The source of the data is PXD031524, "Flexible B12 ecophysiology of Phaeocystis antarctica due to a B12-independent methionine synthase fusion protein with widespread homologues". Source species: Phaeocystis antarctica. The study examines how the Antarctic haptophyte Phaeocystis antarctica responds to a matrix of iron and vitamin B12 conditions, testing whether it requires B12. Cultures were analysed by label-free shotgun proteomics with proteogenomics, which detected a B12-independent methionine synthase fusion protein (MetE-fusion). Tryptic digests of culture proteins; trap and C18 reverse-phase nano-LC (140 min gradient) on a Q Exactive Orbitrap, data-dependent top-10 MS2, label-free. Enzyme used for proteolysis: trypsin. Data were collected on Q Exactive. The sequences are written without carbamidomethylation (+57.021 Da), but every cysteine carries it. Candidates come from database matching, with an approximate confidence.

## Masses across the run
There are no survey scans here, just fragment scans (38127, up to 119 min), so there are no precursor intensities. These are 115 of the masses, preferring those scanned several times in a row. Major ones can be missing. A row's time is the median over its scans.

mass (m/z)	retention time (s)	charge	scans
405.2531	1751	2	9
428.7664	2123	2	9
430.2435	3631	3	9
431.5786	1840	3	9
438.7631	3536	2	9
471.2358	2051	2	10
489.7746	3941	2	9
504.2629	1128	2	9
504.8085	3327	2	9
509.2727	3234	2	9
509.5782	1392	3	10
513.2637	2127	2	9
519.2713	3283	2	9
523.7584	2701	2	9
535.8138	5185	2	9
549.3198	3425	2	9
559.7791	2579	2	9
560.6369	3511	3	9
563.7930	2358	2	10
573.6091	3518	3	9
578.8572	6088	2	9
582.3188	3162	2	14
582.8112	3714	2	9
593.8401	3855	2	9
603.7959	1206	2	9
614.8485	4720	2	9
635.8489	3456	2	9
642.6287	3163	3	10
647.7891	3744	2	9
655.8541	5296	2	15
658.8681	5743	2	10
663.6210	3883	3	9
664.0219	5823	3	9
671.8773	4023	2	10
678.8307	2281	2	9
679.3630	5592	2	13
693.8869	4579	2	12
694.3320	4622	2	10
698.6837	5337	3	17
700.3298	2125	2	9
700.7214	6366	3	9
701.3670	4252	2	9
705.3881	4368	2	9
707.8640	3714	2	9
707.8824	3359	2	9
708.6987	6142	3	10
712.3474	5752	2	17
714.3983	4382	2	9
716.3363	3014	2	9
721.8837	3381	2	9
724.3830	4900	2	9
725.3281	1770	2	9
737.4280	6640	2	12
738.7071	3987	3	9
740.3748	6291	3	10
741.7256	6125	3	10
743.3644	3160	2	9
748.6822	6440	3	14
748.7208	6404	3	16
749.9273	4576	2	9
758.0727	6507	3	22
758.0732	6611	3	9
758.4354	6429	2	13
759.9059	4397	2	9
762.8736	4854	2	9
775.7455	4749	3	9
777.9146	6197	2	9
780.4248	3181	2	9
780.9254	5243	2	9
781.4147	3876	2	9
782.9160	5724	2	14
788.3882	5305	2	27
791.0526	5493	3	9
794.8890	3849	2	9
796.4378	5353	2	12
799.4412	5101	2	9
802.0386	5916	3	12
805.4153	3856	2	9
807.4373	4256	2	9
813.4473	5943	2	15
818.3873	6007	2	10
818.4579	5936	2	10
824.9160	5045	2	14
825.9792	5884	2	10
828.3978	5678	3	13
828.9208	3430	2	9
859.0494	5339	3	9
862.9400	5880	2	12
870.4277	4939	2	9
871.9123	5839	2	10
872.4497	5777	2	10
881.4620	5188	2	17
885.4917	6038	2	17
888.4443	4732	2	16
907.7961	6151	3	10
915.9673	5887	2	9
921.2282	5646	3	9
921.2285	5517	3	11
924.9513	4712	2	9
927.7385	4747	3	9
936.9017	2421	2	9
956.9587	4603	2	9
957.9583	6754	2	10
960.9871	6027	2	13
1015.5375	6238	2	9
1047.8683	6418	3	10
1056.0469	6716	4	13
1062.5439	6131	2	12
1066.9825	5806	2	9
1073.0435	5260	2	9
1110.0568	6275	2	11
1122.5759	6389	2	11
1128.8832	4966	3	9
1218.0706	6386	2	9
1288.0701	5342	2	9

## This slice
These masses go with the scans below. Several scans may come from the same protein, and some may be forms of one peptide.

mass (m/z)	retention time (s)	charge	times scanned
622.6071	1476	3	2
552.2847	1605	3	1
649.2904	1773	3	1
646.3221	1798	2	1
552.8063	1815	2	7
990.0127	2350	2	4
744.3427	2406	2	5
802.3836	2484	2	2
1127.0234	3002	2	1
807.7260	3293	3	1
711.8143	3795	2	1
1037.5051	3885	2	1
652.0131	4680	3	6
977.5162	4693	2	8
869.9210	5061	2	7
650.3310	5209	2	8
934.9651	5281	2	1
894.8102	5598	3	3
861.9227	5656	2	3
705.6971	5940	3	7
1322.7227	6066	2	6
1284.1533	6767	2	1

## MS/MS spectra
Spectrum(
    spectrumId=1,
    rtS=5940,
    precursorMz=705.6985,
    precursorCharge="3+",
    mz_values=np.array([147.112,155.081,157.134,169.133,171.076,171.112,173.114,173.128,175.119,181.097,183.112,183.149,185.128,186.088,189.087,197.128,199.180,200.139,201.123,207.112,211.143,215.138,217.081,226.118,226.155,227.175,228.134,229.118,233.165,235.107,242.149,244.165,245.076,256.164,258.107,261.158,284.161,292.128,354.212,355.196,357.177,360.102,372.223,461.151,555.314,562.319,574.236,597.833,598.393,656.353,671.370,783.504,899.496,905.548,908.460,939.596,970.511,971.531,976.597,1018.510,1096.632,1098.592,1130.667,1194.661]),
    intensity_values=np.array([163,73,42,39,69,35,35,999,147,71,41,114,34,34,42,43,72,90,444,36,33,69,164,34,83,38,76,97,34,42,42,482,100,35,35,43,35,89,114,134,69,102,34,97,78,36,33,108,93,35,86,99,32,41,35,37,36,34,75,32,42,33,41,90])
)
Best match: SLTDEDLFAM(+15.99)AGHILIQPK, probability 0.99
From: Photosystem II cytochrome c550 (psbV, G9FI61)
Annotation: a2 (173.128), y2 (244.165), b2 (201.123), internal-TD (217.081), y1 (147.112), y3-NH3 (355.196), y3-H2O (354.212), y11^2 (597.833), internal-DED (360.102), internal-DE (245.076), internal-TDED (461.151), internal-DL (229.118), y5 (598.393), y11 (1194.661), y12^2 (671.370), y2-H2O (226.155), y9 (976.597), internal-IL-CO (199.180), internal-LT (215.138), internal-LF (261.158), internal-LT-H2O (197.128), internal-TD-CO (189.087), internal-IQ (242.149), y11-CH4SO (1130.667), y8 (905.548), b2-H2O (183.112), internal-IL (227.175), y10^2 (562.319), b3-H2O (284.161), y3 (372.223), internal-LF-CO (233.165), internal-QP (226.118)

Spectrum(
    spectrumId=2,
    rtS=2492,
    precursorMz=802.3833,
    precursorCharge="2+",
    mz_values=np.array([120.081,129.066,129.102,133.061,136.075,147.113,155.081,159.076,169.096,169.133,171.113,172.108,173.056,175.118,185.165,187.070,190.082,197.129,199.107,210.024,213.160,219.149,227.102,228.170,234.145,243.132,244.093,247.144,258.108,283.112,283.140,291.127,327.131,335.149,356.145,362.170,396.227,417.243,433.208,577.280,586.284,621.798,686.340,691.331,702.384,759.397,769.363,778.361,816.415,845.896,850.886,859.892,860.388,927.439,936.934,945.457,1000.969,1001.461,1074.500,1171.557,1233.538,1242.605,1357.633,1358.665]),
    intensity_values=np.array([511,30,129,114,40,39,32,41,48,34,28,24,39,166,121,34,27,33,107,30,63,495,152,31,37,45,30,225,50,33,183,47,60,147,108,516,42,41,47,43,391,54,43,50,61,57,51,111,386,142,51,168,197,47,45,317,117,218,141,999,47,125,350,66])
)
Best match: FVDAPEEGGPSTLER, probability 0.99
From: Calmodulin (PANT1444_LOCUS1375, A0A7S0H9Z9)
Annotation: y11 (1171.557), b3 (362.170), F immonium (120.081), a2 (219.149), y11^2 (586.284), y8 (816.415), y13 (1357.633), y9 (945.457), b2 (247.144), y1 (175.118), internal-PE (227.102), y10 (1074.500), y12 (1242.605), internal-PEE (356.145), internal-PE-CO (199.107), y6 (702.384), y7 (759.397), y12^2 (621.798), internal-AP (169.096), y9-H2O (927.439), b4 (433.208), internal-LE (243.132), y11-H2O^2 (577.280), internal-DA-CO (159.076), y3 (417.243), internal-DA (187.070), internal-GP (155.081), internal-EGG (244.093)

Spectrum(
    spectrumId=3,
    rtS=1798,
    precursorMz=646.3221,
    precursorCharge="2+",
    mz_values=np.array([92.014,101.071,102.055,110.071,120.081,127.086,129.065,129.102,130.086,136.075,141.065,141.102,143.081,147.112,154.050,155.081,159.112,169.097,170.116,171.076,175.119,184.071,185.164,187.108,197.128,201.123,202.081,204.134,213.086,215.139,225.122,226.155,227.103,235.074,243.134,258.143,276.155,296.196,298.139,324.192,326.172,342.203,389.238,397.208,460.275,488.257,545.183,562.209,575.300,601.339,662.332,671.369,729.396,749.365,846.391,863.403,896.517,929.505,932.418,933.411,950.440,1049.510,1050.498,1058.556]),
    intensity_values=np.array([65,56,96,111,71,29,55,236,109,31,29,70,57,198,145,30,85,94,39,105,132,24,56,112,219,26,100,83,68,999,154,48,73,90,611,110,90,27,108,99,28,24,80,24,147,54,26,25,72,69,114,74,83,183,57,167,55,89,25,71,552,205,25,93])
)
Best match: ELVSNSSDALEK, probability 0.99
From: Histidine kinase/HSP90-like ATPase domain-containing protein (PANT1444_LOCUS3970, A0A7S0E610)
Annotation: a2 (215.139), b2 (243.134), y9 (950.440), y1-H2O (129.102), y10 (1049.510), y1 (147.112), y7 (749.365), y8 (863.403), b2-H2O (225.122), y4 (460.275), y6 (662.332), internal-VS (187.108), y2-H2O (258.143), y1-NH3 (130.086), internal-SN (202.081), b3-H2O (324.192), a1 (102.055), internal-VS-H2O (169.097), y2 (276.155), internal-VS-CO (159.112), y3 (389.238), y5 (575.300), y9-NH3 (933.411), internal-SN-H2O (184.071), b3 (342.203)
Likely also present: SM(+15.99)ESLQLNAQR (2+, m/z 646.82): y1 (175.119), b2 (235.074), y4 (488.257), y5 (601.339), y6 (729.396), y9 (1058.556)

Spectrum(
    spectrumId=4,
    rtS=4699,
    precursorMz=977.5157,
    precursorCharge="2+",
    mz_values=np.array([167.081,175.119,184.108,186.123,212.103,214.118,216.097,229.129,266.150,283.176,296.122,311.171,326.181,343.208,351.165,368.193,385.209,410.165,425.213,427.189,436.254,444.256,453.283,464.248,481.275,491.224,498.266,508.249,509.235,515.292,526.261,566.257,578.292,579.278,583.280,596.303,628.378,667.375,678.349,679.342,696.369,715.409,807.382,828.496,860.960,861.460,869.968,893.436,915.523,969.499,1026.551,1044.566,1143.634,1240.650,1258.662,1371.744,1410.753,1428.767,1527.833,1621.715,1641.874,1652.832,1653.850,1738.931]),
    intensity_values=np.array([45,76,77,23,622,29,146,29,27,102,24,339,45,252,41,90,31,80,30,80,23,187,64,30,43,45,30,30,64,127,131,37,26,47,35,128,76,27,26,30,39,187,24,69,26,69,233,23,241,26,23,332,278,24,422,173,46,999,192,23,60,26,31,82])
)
Best match: TNPNVGLDVESLSLATPAR, probability 0.99
From: Photosystem II cytochrome c550 (psbV, G9FI61)
Annotation: y14 (1428.767), internal-NP (212.103), y12 (1258.662), internal-PNV (311.171), y10 (1044.566), y11 (1143.634), y3 (343.208), y9 (915.523), y17^2 (869.968), y15 (1527.833), y4 (444.256), y7 (715.409), y13 (1371.744), b2 (216.097), b5 (526.261), internal-PNVGLD (596.303), y5 (515.292), internal-PNVG (368.193), y17 (1738.931), b4 (427.189), b4-NH3 (410.165), internal-NP-CO (184.108), y6 (628.378), y1 (175.119), y8 (828.496), y17-NH3^2 (861.460), b5-NH3 (509.235), y16 (1641.874), y14-H2O (1410.753), y3-NH3 (326.181), internal-PNVGL (481.275), b7 (696.369), b6-NH3 (566.257), b6 (583.280), internal-VGLD (385.209), b7-NH3 (679.342), b5-H2O (508.249), y5-NH3 (498.266), internal-NPNV (425.213), internal-NV (214.118), y2-NH3 (229.129), y17-H2O^2 (860.960), b7-H2O (678.349), y12-H2O (1240.650), b3-NH3 (296.122), b9-NH3 (893.436), y10-H2O (1026.551), internal-NV-CO (186.123)

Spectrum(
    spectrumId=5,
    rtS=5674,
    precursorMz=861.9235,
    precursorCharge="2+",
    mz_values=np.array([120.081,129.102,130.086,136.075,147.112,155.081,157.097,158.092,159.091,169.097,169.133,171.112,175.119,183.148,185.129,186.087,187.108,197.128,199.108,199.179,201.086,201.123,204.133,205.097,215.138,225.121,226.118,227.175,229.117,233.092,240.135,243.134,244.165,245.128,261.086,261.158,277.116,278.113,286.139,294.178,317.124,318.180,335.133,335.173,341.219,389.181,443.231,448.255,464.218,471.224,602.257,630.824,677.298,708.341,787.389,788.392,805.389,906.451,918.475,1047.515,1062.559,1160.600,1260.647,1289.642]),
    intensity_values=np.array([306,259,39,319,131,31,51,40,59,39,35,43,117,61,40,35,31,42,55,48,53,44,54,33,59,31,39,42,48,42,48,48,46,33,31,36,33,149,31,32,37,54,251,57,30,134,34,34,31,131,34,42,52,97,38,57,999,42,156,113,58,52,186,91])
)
Best match: YNGVEIELPPFEMGK, probability 0.99
From: Elongation factor 1-gamma (PANT1444_LOCUS3421, A0A7S0E794)
Annotation: y7 (805.389), Y immonium (136.075), F immonium (120.081), y1-H2O (129.102), b3 (335.133), y8 (918.475), b2 (278.113), internal-PPFE (471.224), y1 (147.112), y9 (1047.515), y6 (708.341), y11 (1289.642), internal-EI-CO (215.138), y3 (335.173), y2 (204.133), y10 (1160.600), internal-GV (157.097), internal-EI (243.134), internal-VE (229.117), internal-VE-CO (201.123), y1-NH3 (130.086), b3-H2O (317.124), internal-FE (277.116), internal-PF (245.128), y2-NH3 (187.108), internal-EI-H2O (225.121), y4 (464.218), b2-NH3 (261.086), internal-GVE (286.139)

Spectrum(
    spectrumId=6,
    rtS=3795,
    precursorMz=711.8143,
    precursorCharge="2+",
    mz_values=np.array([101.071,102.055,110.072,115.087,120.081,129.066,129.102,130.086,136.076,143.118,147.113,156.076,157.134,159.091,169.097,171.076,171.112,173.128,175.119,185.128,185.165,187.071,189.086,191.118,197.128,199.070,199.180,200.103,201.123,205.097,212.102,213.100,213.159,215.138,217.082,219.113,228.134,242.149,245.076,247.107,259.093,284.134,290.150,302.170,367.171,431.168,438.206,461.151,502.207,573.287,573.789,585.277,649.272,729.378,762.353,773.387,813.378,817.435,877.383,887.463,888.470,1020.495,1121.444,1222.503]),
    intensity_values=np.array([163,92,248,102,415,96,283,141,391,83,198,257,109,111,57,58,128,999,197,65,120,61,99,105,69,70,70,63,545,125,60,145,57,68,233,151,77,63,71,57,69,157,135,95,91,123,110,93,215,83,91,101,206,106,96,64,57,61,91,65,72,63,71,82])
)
Against scan 1, the neutral mass is about 692.46 Da lighter. Recurring here: scan 1's b2. Moved by the same mass: that scan's y9 to 284.134 (y3 here), y11 to 502.207 (y5 here).
Best match: SLTDEDLFAM(+15.99)AGH, probability 0.99
From: Photosystem II cytochrome c550 (psbV, G9FI61)
Annotation: a2 (173.128), b2 (201.123), F immonium (120.081), y1 (156.076), H immonium (110.072), internal-TD (217.082), y5 (502.207), y6 (649.272), internal-AG-CO (101.071), y3 (284.134), internal-FA (219.113), y2 (213.100), y4 (431.168), y5-CH4SO (438.206), internal-FA-CO (191.118), y6-CH4SO (585.277), internal-TD-CO (189.086), internal-AG (129.066), y7 (762.353), b3 (302.170), internal-TDED (461.151), E immonium (102.055), y4-CH4SO (367.171), y8 (877.383), y11 (1222.503), y10 (1121.444), internal-DE (245.076), internal-TD-H2O (199.070), internal-LT-H2O (197.128), internal-LT (215.138)

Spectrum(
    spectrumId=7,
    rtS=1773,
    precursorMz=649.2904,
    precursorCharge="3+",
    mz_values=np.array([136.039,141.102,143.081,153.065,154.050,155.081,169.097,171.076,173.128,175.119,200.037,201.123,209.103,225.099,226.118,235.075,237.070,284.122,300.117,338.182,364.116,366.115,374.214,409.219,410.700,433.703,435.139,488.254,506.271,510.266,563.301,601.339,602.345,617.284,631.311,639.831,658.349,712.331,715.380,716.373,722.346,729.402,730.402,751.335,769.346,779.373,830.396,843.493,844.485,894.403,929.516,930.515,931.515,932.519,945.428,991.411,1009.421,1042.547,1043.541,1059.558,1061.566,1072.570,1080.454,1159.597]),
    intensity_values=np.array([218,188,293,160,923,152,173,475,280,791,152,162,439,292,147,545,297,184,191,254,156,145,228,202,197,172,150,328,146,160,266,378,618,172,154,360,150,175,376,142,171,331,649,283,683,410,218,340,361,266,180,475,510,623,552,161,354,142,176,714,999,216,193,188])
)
Best match: HASLTSDGPADDGSEM(+15.99)AIR, probability 0.99
From: Histidine kinase/HSP90-like ATPase domain-containing protein (PANT1444_LOCUS3970, A0A7S0E610)
Annotation: y1 (175.119), b8 (769.346), y9-CH4SO (945.428), b2 (209.103), y7 (779.373), y9 (1009.421), b8-H2O (751.335), y8 (894.403), y8-CH4SO (830.396), b4 (409.219), y10 (1080.454), internal-PAD (284.122), b7 (712.331), b9^2 (433.703), y6 (722.346), y9-H2O (991.411), b5 (510.266), internal-SEM(+15.99) (364.116), y6-CH4SO (658.349), internal-GPA (226.118), y4 (506.271)

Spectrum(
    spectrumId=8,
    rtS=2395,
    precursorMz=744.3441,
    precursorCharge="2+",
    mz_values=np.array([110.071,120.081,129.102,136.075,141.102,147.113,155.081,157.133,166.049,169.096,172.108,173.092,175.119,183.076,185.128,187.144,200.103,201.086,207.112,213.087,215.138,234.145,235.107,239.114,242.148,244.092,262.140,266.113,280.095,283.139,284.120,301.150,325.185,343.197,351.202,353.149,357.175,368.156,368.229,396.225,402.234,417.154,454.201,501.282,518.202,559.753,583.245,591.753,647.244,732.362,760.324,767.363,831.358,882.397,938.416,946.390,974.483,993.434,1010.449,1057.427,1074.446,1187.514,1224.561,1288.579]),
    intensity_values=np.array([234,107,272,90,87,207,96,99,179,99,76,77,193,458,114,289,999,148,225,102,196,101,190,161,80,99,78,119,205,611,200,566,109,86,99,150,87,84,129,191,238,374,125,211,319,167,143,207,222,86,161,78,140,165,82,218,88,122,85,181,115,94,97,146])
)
Best match: AQTLQDAIETHM(+15.99)N, probability 0.99
From: Thioredoxin domain-containing protein (PANT1444_LOCUS9304, A0A7S0HKB6)
Annotation: b2 (200.103), b3-H2O (283.139), b3 (301.150), b2-NH3 (183.076), y3 (417.154), y4 (518.202), internal-TL-CO (187.144), H immonium (110.071), y5 (647.244), y8 (946.390), y2 (280.095), b3-NH3 (284.120), internal-TL (215.138), b4-H2O (396.225), y9-NH3 (1057.427), y8-CH4SO (882.397), y6 (760.324), internal-TH (239.114), y11 (1288.579), y5-CH4SO (583.245), y7 (831.358), y4-CH4SO (454.201), y9 (1074.446), internal-AI (185.128), internal-QTL-H2O (325.185), internal-AI-CO (157.133), internal-QD (244.092), internal-LQD (357.175), internal-QTL (343.197), y9-CH4SO (1010.449), internal-ETH (368.156), internal-LQ (242.148), y7-CH4SO (767.363), a2 (172.108)

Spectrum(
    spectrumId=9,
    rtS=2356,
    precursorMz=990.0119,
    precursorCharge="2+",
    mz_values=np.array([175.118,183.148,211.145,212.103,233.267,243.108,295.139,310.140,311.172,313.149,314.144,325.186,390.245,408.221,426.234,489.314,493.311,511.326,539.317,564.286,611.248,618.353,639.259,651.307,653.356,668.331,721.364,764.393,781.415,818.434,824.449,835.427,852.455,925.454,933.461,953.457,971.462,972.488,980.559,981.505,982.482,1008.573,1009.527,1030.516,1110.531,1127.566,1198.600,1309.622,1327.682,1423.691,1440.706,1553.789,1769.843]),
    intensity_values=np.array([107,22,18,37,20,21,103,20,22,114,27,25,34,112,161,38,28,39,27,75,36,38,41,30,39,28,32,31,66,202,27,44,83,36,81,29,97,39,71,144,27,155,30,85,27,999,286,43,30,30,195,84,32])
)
Best match: LPNTLNQAPPDAEEVSKR, probability 0.99
From: Eukaryotic translation initiation factor 5A (PANT1444_LOCUS20093, A0A6T7TZ18)
Annotation: y10 (1127.566), y11 (1198.600), y7 (818.434), y13 (1440.706), b4 (426.234), precursor-NH3^2 (981.505), internal-PNT (313.149), b4-H2O (408.221), y1 (175.118), internal-PNT-H2O (295.139), y9 (1030.516), y14 (1553.789), b8 (852.455), y8 (933.461), y10^2 (564.286), b7 (781.415), b8-NH3 (835.427), y12-NH3 (1309.622), internal-PPDAEE (639.259), b6 (653.356), a5 (511.326), y5 (618.353), y4 (489.314), internal-PN (212.103), y3 (390.245), b7-NH3 (764.393), internal-PNTLNQ (668.331), y10-NH3 (1110.531), internal-NQA (314.144), b5 (539.317), b3 (325.186), a2 (183.148), internal-NQ (243.108), internal-PPD (310.140), b2 (211.145)

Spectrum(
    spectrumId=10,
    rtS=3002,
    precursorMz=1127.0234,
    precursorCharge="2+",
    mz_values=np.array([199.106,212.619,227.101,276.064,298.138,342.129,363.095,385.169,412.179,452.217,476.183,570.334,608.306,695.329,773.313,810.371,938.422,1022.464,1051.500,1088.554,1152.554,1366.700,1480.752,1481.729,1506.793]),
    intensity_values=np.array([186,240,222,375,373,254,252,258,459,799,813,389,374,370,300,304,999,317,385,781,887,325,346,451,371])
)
Best match: ISCDPEANTLTIQDSGVGM(+15.99)TK, probability 0.99
From: Histidine kinase/HSP90-like ATPase domain-containing protein (PANT1444_LOCUS3970, A0A7S0E610)
Annotation: y9 (938.422), y11 (1152.554), b4 (476.183), y4 (452.217), y11-CH4SO (1088.554), internal-PEAN (412.179), y10 (1051.500), internal-CD (276.064), y6 (608.306), internal-PEA (298.138), y7 (695.329), y14 (1480.752), y13 (1366.700), y8 (810.371), b7 (773.313), internal-DPE (342.129), internal-SCD (363.095), internal-PE (227.101), internal-PE-CO (199.106)

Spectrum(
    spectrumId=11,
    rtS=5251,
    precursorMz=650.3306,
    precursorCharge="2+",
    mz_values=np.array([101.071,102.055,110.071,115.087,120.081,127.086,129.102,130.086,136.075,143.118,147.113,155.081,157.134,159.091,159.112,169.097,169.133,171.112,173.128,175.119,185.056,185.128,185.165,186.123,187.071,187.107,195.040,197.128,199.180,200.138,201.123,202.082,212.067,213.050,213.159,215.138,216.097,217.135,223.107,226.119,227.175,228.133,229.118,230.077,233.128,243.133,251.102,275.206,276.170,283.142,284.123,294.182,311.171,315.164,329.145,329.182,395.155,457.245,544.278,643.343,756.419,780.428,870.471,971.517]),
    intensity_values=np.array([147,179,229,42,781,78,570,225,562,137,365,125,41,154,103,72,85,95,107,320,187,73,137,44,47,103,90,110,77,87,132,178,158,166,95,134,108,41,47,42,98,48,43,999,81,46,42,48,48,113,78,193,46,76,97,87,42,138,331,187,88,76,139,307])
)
Best match: DNVTNLVSYFK, probability 0.99
From: Photosystem II cytochrome c550 (psbV, G9FI61)
Annotation: b2 (230.077), F immonium (120.081), y1-H2O (129.102), Y immonium (136.075), y1 (147.113), y4 (544.278), y8 (971.517), y1-NH3 (130.086), y2 (294.182), y5 (643.343), a2 (202.082), b2-NH3 (213.050), b2-H2O (212.067), y7 (870.471), y3 (457.245), internal-LV-CO (185.165), internal-VT (201.123), internal-TN (216.097), internal-VT-CO (173.128), internal-VS-CO (159.112), internal-VS (187.107), b3 (329.145), internal-LV (213.159), internal-NL-CO (200.138), internal-TNL (329.182), internal-NVT (315.164), internal-VS-H2O (169.097), internal-NL (228.133), y2-H2O (276.170), internal-SY-CO (223.107), internal-TNL-H2O (311.171), internal-SY (251.102)

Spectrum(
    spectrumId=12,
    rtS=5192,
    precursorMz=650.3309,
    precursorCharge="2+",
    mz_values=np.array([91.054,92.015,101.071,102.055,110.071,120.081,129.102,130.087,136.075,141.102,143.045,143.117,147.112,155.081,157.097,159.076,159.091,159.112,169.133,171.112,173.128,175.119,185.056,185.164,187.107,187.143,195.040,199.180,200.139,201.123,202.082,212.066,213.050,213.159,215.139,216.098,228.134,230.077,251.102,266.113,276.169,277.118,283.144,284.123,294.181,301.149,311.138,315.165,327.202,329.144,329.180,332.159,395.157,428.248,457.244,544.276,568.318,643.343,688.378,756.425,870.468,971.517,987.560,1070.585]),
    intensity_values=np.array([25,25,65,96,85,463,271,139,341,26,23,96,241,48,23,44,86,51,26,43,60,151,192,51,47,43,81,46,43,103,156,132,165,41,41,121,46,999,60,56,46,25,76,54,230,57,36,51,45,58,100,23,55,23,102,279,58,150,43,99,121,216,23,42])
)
Same precursor as scan 11. Recurring here: that scan's b3, y1, y2, y3, y4, y5, y7 and y8.
Best match: DNVTNLVSYFK, probability 0.99
From: Photosystem II cytochrome c550 (psbV, G9FI61)
Annotation: b2 (230.077), F immonium (120.081), Y immonium (136.075), y4 (544.276), y1-H2O (129.102), y1 (147.112), y2 (294.181), y8 (971.517), b2-NH3 (213.050), a2 (202.082), y5 (643.343), y1-NH3 (130.087), b2-H2O (212.066), internal-TN (216.098), y7 (870.468), internal-VT (201.123), y3 (457.244), internal-TNL (329.180), y6 (756.425), internal-YF-CO (283.144), internal-VT-CO (173.128), internal-SY (251.102), b3 (329.144), a3 (301.149), internal-VS-CO (159.112), internal-NVT (315.165), internal-LV-CO (185.164), internal-VS (187.107), internal-NL (228.134), y2-H2O (276.169), internal-NLV (327.202), internal-NL-CO (200.139), y9 (1070.585), internal-LV (213.159), internal-YF (311.138), internal-VTNL (428.248)

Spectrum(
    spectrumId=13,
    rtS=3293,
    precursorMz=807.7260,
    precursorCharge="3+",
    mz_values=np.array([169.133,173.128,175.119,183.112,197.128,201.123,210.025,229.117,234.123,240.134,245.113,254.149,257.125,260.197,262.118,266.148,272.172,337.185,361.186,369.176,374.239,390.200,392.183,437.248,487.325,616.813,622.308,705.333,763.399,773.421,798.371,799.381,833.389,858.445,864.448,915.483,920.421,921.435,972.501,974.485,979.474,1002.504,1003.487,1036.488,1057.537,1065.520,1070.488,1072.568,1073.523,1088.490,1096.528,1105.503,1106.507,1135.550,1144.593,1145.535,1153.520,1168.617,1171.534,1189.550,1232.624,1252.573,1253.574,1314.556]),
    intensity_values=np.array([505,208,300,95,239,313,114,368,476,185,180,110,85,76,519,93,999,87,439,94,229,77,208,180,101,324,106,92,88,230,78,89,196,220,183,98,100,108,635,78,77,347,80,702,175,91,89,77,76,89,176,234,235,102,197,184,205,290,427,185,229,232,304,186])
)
Best match: IDYVNTHGTSTPVGDTM(+15.99)ELGGIK, probability 0.99
From: Nodulation protein E (PANT1444_LOCUS21207, A0A7S0I5H8)
Annotation: y10 (1036.488), y10-CH4SO (972.501), b11-H2O (1171.534), b2 (229.117), y12^2 (616.813), a2 (201.123), y12-CH4SO (1168.617), y4 (374.239), y12 (1232.624), b3 (392.183), b11 (1189.550), y22-H2O^2 (1145.535), y8 (864.448), internal-PVG (254.149), y11 (1135.550), y5 (487.325), internal-PVGD (369.176), b10-H2O (1070.488), b10 (1088.490), y7 (763.399), y9 (979.474), y2 (260.197)

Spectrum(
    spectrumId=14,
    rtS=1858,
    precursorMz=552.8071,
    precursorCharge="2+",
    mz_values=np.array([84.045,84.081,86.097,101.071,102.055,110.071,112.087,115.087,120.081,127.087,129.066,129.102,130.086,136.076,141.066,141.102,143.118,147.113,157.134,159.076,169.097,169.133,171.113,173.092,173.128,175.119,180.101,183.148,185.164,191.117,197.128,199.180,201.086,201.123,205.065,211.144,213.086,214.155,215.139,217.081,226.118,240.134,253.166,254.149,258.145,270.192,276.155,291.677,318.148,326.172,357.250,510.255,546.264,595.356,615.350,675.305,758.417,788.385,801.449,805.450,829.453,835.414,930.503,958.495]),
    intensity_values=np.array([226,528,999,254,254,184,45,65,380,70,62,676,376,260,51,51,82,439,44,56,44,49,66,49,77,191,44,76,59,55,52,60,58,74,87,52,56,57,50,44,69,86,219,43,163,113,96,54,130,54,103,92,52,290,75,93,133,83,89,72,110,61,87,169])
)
Best match: LRPIDYAEK, probability 0.99
From: Ribosomal protein L2 C-terminal domain-containing protein (PANT1444_LOCUS7450, A0A7S0EFU0)
Annotation: L/I immonium (86.097), y1-H2O (129.102), K-NH3 immonium (84.081), y1 (147.113), y1-NH3 (130.086), b5 (595.356), Y immonium (136.076), E immonium (102.055), E-H2O immonium (84.045), b2-NH3 (253.166), b8 (958.495), y2-H2O (258.145), b6 (758.417), b2 (270.192), b7 (829.453), y2 (276.155), y4 (510.255), a8 (930.503), y7 (835.414), internal-PID (326.172), R-NH3 immonium (112.087)

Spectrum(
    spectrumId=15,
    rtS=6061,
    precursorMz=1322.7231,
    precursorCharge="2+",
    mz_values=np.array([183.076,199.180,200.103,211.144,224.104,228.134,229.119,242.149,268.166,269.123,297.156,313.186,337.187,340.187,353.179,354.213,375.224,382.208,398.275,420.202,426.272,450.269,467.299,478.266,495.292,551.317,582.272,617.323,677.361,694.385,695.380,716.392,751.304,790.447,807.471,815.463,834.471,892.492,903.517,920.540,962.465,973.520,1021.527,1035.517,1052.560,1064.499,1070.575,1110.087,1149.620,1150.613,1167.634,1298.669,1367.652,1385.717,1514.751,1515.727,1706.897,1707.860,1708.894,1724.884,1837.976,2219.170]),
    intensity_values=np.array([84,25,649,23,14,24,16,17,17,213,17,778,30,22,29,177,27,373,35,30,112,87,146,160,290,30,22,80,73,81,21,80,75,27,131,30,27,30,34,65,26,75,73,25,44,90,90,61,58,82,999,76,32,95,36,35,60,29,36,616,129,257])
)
Best match: AQLIPGNILPLESMPPGTVVNQVEK, probability 0.99
From: Ribosomal protein L2 C-terminal domain-containing protein (PANT1444_LOCUS7450, A0A7S0EFU0)
Annotation: y11 (1167.634), b3 (313.186), b2 (200.103), y16 (1724.884), internal-IPGN (382.208), internal-PGNIL (495.292), y21 (2219.170), internal-PGN (269.123), b8 (807.471), y17 (1837.976), b4 (426.272), y13 (1385.717), y10 (1070.575), b2-NH3 (183.076), y11-NH3 (1150.613), b7 (694.385), y6 (716.392), y5 (617.323), y12 (1298.669), y9 (973.520), b7-NH3 (677.361), y21^2 (1110.087), y16-H2O (1706.897), y11-H2O (1149.620), y10-H2O (1052.560), y14 (1514.751), a4 (398.275), b9-NH3 (903.517), y7 (815.463), internal-PPGTVV (551.317), internal-PPGT (353.179), y16-NH3 (1707.860), y3 (375.224), b8-NH3 (790.447), internal-NI (228.134), internal-IP (211.144), internal-PLE (340.187), internal-IPG (268.166), internal-QL (242.149), internal-VE (229.119)

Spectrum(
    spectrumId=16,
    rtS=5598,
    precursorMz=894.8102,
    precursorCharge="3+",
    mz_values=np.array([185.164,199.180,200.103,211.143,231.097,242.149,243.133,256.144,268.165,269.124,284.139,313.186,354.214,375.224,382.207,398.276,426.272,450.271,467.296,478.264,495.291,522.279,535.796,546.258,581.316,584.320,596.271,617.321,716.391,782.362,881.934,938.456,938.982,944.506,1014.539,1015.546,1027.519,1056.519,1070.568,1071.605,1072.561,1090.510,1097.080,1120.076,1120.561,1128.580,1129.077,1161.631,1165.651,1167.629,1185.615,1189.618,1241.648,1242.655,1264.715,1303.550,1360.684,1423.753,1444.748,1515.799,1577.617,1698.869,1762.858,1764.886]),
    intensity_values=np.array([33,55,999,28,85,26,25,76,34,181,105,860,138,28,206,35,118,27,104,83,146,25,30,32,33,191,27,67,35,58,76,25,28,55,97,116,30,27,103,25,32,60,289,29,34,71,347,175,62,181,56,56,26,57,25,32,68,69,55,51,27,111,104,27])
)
Best match: AQLIPGNILPLESM(+15.99)PPGTVVNQVEK + a sodium ion in place of a proton (+21.982 Da) (site open), probability 0.40
From: Ribosomal protein L2 C-terminal domain-containing protein (PANT1444_LOCUS7450, A0A7S0EFU0), if the peptide is right
Annotation: b2 (200.103), b3 (313.186), y21^2 (1129.077), y21-CH4SO^2 (1097.080), internal-IPGN (382.207), y11^2 (584.320), internal-PGN (269.124), y11 (1167.629), internal-PGNIL (495.291), b4 (426.272), y16-CH4SO (1698.869), y16 (1762.858), y10 (1070.568), y9-H2O^2 (478.264), y16^2 (881.934), y5 (617.321), y22^2 (1185.615), b14 (1515.799), y6 (716.391), a4 (398.276), internal-IPG (268.165), y21-NH3^2 (1120.561), y10^2 (535.796), y21-H2O^2 (1120.076), y3 (375.224), internal-IP (211.143), internal-QL (242.149)

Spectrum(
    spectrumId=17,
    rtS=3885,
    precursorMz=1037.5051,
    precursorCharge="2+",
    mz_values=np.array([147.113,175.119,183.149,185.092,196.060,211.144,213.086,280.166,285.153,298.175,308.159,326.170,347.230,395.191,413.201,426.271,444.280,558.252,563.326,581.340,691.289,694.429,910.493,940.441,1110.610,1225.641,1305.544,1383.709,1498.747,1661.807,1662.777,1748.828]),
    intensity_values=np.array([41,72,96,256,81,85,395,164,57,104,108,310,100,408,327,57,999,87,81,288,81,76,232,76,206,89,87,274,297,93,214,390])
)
Best match: DPLSYDGTDSISEIHPSIK, probability 0.99
From: Photosystem II cytochrome c550 (psbV, G9FI61)
Annotation: y4 (444.280), b4-H2O (395.191), b2 (213.086), y16 (1748.828), b4 (413.201), b3 (326.170), y14 (1498.747), y5 (581.340), y13 (1383.709), a2 (185.092), y8 (910.493), y10 (1110.610), b3-H2O (308.159), a3 (298.175), y3 (347.230), internal-PL-CO (183.149), y15 (1661.807), y11 (1225.641), b5-H2O (558.252), internal-PL (211.144), b6 (691.289), y5-H2O (563.326), y6 (694.429), y4-H2O (426.271), y1 (147.113)

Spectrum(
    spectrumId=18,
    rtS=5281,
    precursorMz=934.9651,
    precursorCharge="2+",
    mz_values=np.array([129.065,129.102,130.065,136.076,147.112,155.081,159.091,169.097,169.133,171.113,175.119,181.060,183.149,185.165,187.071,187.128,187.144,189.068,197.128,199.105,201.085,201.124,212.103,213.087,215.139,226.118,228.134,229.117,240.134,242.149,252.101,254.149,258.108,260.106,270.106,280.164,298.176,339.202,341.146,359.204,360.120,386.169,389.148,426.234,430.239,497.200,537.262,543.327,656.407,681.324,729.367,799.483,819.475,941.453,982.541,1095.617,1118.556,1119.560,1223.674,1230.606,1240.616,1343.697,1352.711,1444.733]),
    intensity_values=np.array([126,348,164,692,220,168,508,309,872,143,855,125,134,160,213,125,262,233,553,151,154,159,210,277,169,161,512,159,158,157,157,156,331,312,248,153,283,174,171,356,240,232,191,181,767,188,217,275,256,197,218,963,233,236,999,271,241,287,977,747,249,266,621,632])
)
Best match: MGAEQEQLYYLLAPSR, probability 0.99
From: Histidine kinase/HSP90-like ATPase domain-containing protein (PANT1444_LOCUS3970, A0A7S0E610)
Annotation: y8 (982.541), y10 (1223.674), y1 (175.119), y4 (430.239), Y immonium (136.076), y11 (1352.711), y3 (359.204), internal-GAE (258.108), b3 (260.106), y5 (543.327), y9 (1095.617), y6 (656.407), y7 (819.475), b2 (189.068), internal-QEQ (386.169), b4 (389.148)

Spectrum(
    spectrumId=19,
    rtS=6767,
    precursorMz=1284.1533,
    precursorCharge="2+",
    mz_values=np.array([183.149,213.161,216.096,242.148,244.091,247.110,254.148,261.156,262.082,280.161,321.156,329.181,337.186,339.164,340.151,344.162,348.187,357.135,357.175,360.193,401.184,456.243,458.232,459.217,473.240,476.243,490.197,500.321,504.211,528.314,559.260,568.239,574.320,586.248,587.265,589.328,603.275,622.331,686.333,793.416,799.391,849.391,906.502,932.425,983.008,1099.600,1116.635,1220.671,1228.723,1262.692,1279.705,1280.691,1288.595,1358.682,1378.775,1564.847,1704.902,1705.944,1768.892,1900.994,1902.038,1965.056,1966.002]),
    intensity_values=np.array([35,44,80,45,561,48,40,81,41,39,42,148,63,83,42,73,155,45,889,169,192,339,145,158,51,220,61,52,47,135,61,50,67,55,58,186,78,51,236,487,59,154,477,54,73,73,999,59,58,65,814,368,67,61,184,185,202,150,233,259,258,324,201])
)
Best match: NELVM(+15.99)PVGM(+15.99)WVYPILGFIQSNK, probability 0.99
From: Elongation factor 1-gamma (PANT1444_LOCUS3421, A0A7S0E794)
Annotation: y10 (1116.635), b3 (357.175), y11 (1279.705), b2 (244.091), y7 (793.416), y8 (906.502), b4 (456.243), y17 (1965.056), internal-PVGM(+15.99)WV (686.333), y15 (1768.892), y4 (476.243), y15-CH4SO (1704.902), internal-M(+15.99)PVG (401.184), y5 (589.328), y13 (1564.847), y12 (1378.775), internal-LVM(+15.99) (360.193), y4-NH3 (459.217), y3 (348.187), a3 (329.181), y4-H2O (458.232), internal-PILGF (528.314), b3-H2O (339.164), y2 (261.156), a2 (216.096), b5 (603.275), internal-VM(+15.99)P (344.162), y10-NH3 (1099.600), y17^2 (983.008), b11 (1288.595), y11-NH3 (1262.692), b7 (799.391), internal-PVGM(+15.99)W (587.265), b5-NH3 (586.248), internal-VM(+15.99) (247.110), internal-IQ (242.148), internal-LV (213.161), b3-NH3 (340.151), internal-PVG (254.148)

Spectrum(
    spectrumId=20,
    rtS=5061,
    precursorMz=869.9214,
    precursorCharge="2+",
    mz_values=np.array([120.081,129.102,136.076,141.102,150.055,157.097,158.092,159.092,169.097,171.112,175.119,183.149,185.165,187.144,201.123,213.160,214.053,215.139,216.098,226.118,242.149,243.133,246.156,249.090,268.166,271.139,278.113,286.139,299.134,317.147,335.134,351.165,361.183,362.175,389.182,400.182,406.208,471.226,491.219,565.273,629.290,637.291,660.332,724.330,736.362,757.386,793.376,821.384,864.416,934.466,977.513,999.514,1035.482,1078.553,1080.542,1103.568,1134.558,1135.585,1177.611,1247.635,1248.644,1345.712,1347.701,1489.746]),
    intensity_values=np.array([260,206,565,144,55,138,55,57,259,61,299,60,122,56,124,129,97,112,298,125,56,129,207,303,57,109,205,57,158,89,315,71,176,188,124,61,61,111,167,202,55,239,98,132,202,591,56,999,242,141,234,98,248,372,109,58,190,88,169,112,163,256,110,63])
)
Compared with scan 5, the neutral mass is about 16.00 Da heavier. Shared peaks include scan 5's b2 and b3. Shifted by that mass: scan 5's y3 to 351.165, y6 to 724.330, y7 to 821.384, y8 to 934.466.
Best match: YNGVEIELPPFEM(+15.99)GK, probability 0.90
From: Elongation factor 1-gamma (PANT1444_LOCUS3421, A0A7S0E794)
Annotation: y7 (821.384), y7-CH4SO (757.386), Y immonium (136.076), b3 (335.134), F immonium (120.081), y1-H2O (129.102), b2 (278.113), y8 (934.466), y6 (724.330), internal-PPFE (471.226), internal-NGV (271.139), y6-CH4SO (660.332), y9-CH4SO (999.514), y3 (351.165), internal-NGVE (400.182), internal-GVE (286.139)
Likely also present: TM(+15.99)LEIVNQLDGFDAR (2+, m/z 869.43): y1 (175.119), y2 (246.156), b2 (249.090), y3 (361.183), b3 (362.175), b4 (491.219), y5 (565.273), y7 (793.376), y9 (1035.482), y11 (1247.635)

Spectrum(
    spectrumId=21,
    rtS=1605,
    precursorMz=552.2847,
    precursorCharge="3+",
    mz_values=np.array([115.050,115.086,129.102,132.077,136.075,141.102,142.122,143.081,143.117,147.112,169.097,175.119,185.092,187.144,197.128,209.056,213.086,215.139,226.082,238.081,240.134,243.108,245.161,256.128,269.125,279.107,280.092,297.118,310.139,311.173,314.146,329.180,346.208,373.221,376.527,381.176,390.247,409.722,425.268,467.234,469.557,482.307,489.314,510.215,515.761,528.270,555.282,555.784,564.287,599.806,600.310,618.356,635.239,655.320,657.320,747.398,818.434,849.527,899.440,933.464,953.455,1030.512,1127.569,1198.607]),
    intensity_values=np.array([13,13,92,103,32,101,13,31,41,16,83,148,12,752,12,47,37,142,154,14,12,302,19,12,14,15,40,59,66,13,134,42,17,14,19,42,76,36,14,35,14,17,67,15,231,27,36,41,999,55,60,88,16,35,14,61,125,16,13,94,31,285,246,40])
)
Compared with scan 9, this peptide measures about 324.18 Da lighter. The peaks in common include that scan's y4, y5, y7, y8, y9, y10, y10^2 and y11. Moved by the same mass: scan 9's b5 to 215.139 (b2 here), b6 to 329.180 (b3 here).
Best match: TLNQAPPDAEEVSKR, probability 0.99
From: Eukaryotic translation initiation factor 5A (PANT1444_LOCUS20093, A0A6T7TZ18)
Annotation: y10^2 (564.287), a2 (187.144), internal-NQ (243.108), y9 (1030.512), y10 (1127.569), y9^2 (515.761), y1 (175.119), b2 (215.139), internal-NQA (314.146), y7 (818.434), internal-AP-CO (141.102), y8 (933.464), y5 (618.356), internal-AP (169.097), y3 (390.247), y4 (489.314), internal-PPD (310.139), y6 (747.398), y11^2 isotope (600.310), y11^2 (599.806), b3 (329.180), internal-APPD (381.176), y10-H2O^2 isotope (555.784), y11 (1198.607), internal-PD (213.086), y7^2 (409.722), y10-H2O^2 (555.282), y12-NH3^2 (655.320), y8^2 (467.234), y4^2 (245.161), internal-PPDAE (510.215), y3-NH3 (373.221), b3-H2O (311.173), internal-PD-CO (185.092), b2-H2O (197.128)

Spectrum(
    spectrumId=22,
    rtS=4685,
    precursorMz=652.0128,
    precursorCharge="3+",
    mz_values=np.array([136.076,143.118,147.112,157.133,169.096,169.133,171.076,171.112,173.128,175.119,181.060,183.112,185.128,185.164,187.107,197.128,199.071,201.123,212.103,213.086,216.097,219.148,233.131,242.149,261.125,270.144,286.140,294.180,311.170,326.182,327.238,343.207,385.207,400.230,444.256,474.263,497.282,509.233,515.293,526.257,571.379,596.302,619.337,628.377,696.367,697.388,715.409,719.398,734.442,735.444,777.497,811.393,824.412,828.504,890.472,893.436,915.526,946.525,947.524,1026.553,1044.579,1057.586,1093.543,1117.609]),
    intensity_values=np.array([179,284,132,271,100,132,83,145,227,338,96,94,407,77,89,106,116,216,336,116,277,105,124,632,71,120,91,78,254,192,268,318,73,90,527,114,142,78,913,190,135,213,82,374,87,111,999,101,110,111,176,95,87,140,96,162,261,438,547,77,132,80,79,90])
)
The same neutral mass as scan 4, at another charge and at about the same time. The peaks in common include scan 4's b7, y1, y3, y4, y5, y6, y7 and y9.
Best match: TNPNVGLDVESLSLATPAR, probability 0.99
From: Photosystem II cytochrome c550 (psbV, G9FI61)
Annotation: y7 (715.409), y5 (515.293), y4 (444.256), internal-LA (185.128), y6 (628.377), y1 (175.119), internal-NP (212.103), y3 (343.207), internal-GL-CO (143.118), b2 (216.097), internal-LA-CO (157.133), y9 (915.526), internal-PNV (311.170), internal-SL-CO (173.128), internal-SL (201.123), internal-PNVGLD (596.302), y3-NH3 (326.182), b5 (526.257), b9-NH3 (893.436), internal-GL (171.112), y5-H2O (497.282), internal-ATP (270.144), b2-NH3 (199.071), internal-PA (169.096), b8 (811.393), internal-SL-H2O (183.112), internal-GLD (286.140), b7 (696.367), b5-NH3 (509.233), y10-H2O (1026.553), internal-VGLD (385.207)

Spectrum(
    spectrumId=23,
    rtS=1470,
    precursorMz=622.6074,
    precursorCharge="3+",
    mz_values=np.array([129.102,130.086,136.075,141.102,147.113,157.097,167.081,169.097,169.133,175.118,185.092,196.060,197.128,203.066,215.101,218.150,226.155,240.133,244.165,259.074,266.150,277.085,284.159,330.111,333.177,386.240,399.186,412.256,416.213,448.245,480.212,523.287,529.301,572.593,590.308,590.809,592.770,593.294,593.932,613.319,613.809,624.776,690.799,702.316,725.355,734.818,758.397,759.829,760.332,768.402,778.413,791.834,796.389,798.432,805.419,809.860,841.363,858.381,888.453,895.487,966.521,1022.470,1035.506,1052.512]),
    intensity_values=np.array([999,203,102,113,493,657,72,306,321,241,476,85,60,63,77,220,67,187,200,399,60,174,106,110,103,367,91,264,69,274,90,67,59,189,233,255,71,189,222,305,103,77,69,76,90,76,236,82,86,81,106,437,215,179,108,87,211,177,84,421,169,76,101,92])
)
Best match: SPVDSDQDS(+27.99)EGKLM(+15.99)ADK, probability 0.85
From: Calmodulin (PANT1444_LOCUS1375, A0A7S0H9Z9)
Annotation: y1-H2O (129.102), a2 (157.097), y1 (147.113), b2 (185.092), y14^2 (791.834), y15^2 (841.363), y1-NH3 (130.086), y5 (593.294), y7 (778.413), b3 (284.159), y3 (333.177), b4 (399.186), y4 (480.212), y14-CH4SO^2 isotope (760.332), y14-CH4SO^2 (759.829), y11-NH3^2 (624.776), y9 (1022.470), b2-H2O (167.081), y12^2 (690.799), y4-CH4SO (416.213), b3-H2O (266.150), y5-CH4SO (529.301)

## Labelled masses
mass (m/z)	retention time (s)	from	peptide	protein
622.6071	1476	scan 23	SPVDSDQDS(+27.99)EGKLM(+15.99)ADK	Calmodulin (A0A7S0H9Z9)
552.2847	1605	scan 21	TLNQAPPDAEEVSKR	Eukaryotic translation initiation factor 5A (A0A6T7TZ18)
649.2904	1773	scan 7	HASLTSDGPADDGSEM(+15.99)AIR	Histidine kinase/HSP90-like ATPase domain-containing protein (A0A7S0E610)
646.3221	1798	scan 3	ELVSNSSDALEK	Histidine kinase/HSP90-like ATPase domain-containing protein (A0A7S0E610)
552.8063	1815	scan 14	LRPIDYAEK	Ribosomal protein L2 C-terminal domain-containing protein (A0A7S0EFU0)
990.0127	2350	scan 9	LPNTLNQAPPDAEEVSKR	Eukaryotic translation initiation factor 5A (A0A6T7TZ18)
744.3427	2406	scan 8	AQTLQDAIETHM(+15.99)N	Thioredoxin domain-containing protein (A0A7S0HKB6)
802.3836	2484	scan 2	FVDAPEEGGPSTLER	Calmodulin (A0A7S0H9Z9)
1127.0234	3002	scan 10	ISCDPEANTLTIQDSGVGM(+15.99)TK	Histidine kinase/HSP90-like ATPase domain-containing protein (A0A7S0E610)
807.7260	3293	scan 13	IDYVNTHGTSTPVGDTM(+15.99)ELGGIK	Nodulation protein E (A0A7S0I5H8)
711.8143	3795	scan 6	SLTDEDLFAM(+15.99)AGH	psbV
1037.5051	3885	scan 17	DPLSYDGTDSISEIHPSIK	psbV
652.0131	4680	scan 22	TNPNVGLDVESLSLATPAR	psbV
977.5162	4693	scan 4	TNPNVGLDVESLSLATPAR	psbV
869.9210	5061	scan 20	YNGVEIELPPFEM(+15.99)GK	Elongation factor 1-gamma (A0A7S0E794)
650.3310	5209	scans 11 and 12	DNVTNLVSYFK	psbV
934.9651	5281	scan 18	MGAEQEQLYYLLAPSR	Histidine kinase/HSP90-like ATPase domain-containing protein (A0A7S0E610)
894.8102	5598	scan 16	AQLIPGNILPLESM(+15.99)PPGTVVNQVEK + a sodium ion in place of a proton (+21.982 Da) (site open) (only a guess)	Ribosomal protein L2 C-terminal domain-containing protein (A0A7S0EFU0), if the peptide is right
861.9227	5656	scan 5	YNGVEIELPPFEMGK	Elongation factor 1-gamma (A0A7S0E794)
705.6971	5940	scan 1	SLTDEDLFAM(+15.99)AGHILIQPK	psbV
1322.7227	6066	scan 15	AQLIPGNILPLESMPPGTVVNQVEK	Ribosomal protein L2 C-terminal domain-containing protein (A0A7S0EFU0)
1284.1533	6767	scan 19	NELVM(+15.99)PVGM(+15.99)WVYPILGFIQSNK	Elongation factor 1-gamma (A0A7S0E794)

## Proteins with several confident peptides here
- Scans 1, 4, 6, 11, 12, 17 and 22: 5 peptides of Photosystem II cytochrome c550 (psbV, G9FI61). These scans cover residues 74-122 and 132-150 of its 163 residues.
- Scans 2 and 23: 2 peptides of Calmodulin (PANT1444_LOCUS1375, A0A7S0H9Z9). These scans cover residues 155-169 and 381-397 of its 442 residues.
- Scans 3, 7, 10 and 18: 4 peptides of Histidine kinase/HSP90-like ATPase domain-containing protein (PANT1444_LOCUS3970, A0A7S0E610). These scans cover residues 102-113, 116-155 and 480-495 of its 673 residues.
- Scans 5, 19 and 20: 2 peptides of Elongation factor 1-gamma (PANT1444_LOCUS3421, A0A7S0E794). These scans cover residues 21-35 and 100-121 of its 296 residues.
- Scans 9 and 21: 2 peptides of Eukaryotic translation initiation factor 5A (PANT1444_LOCUS20093, A0A6T7TZ18). These scans cover residues 117-134 of its 166 residues.
- Scans 14 and 15: 2 peptides of Ribosomal protein L2 C-terminal domain-containing protein (PANT1444_LOCUS7450, A0A7S0EFU0). These scans cover residues 36-44 and 101-125 of its 265 residues. Scan 16 may belong here too.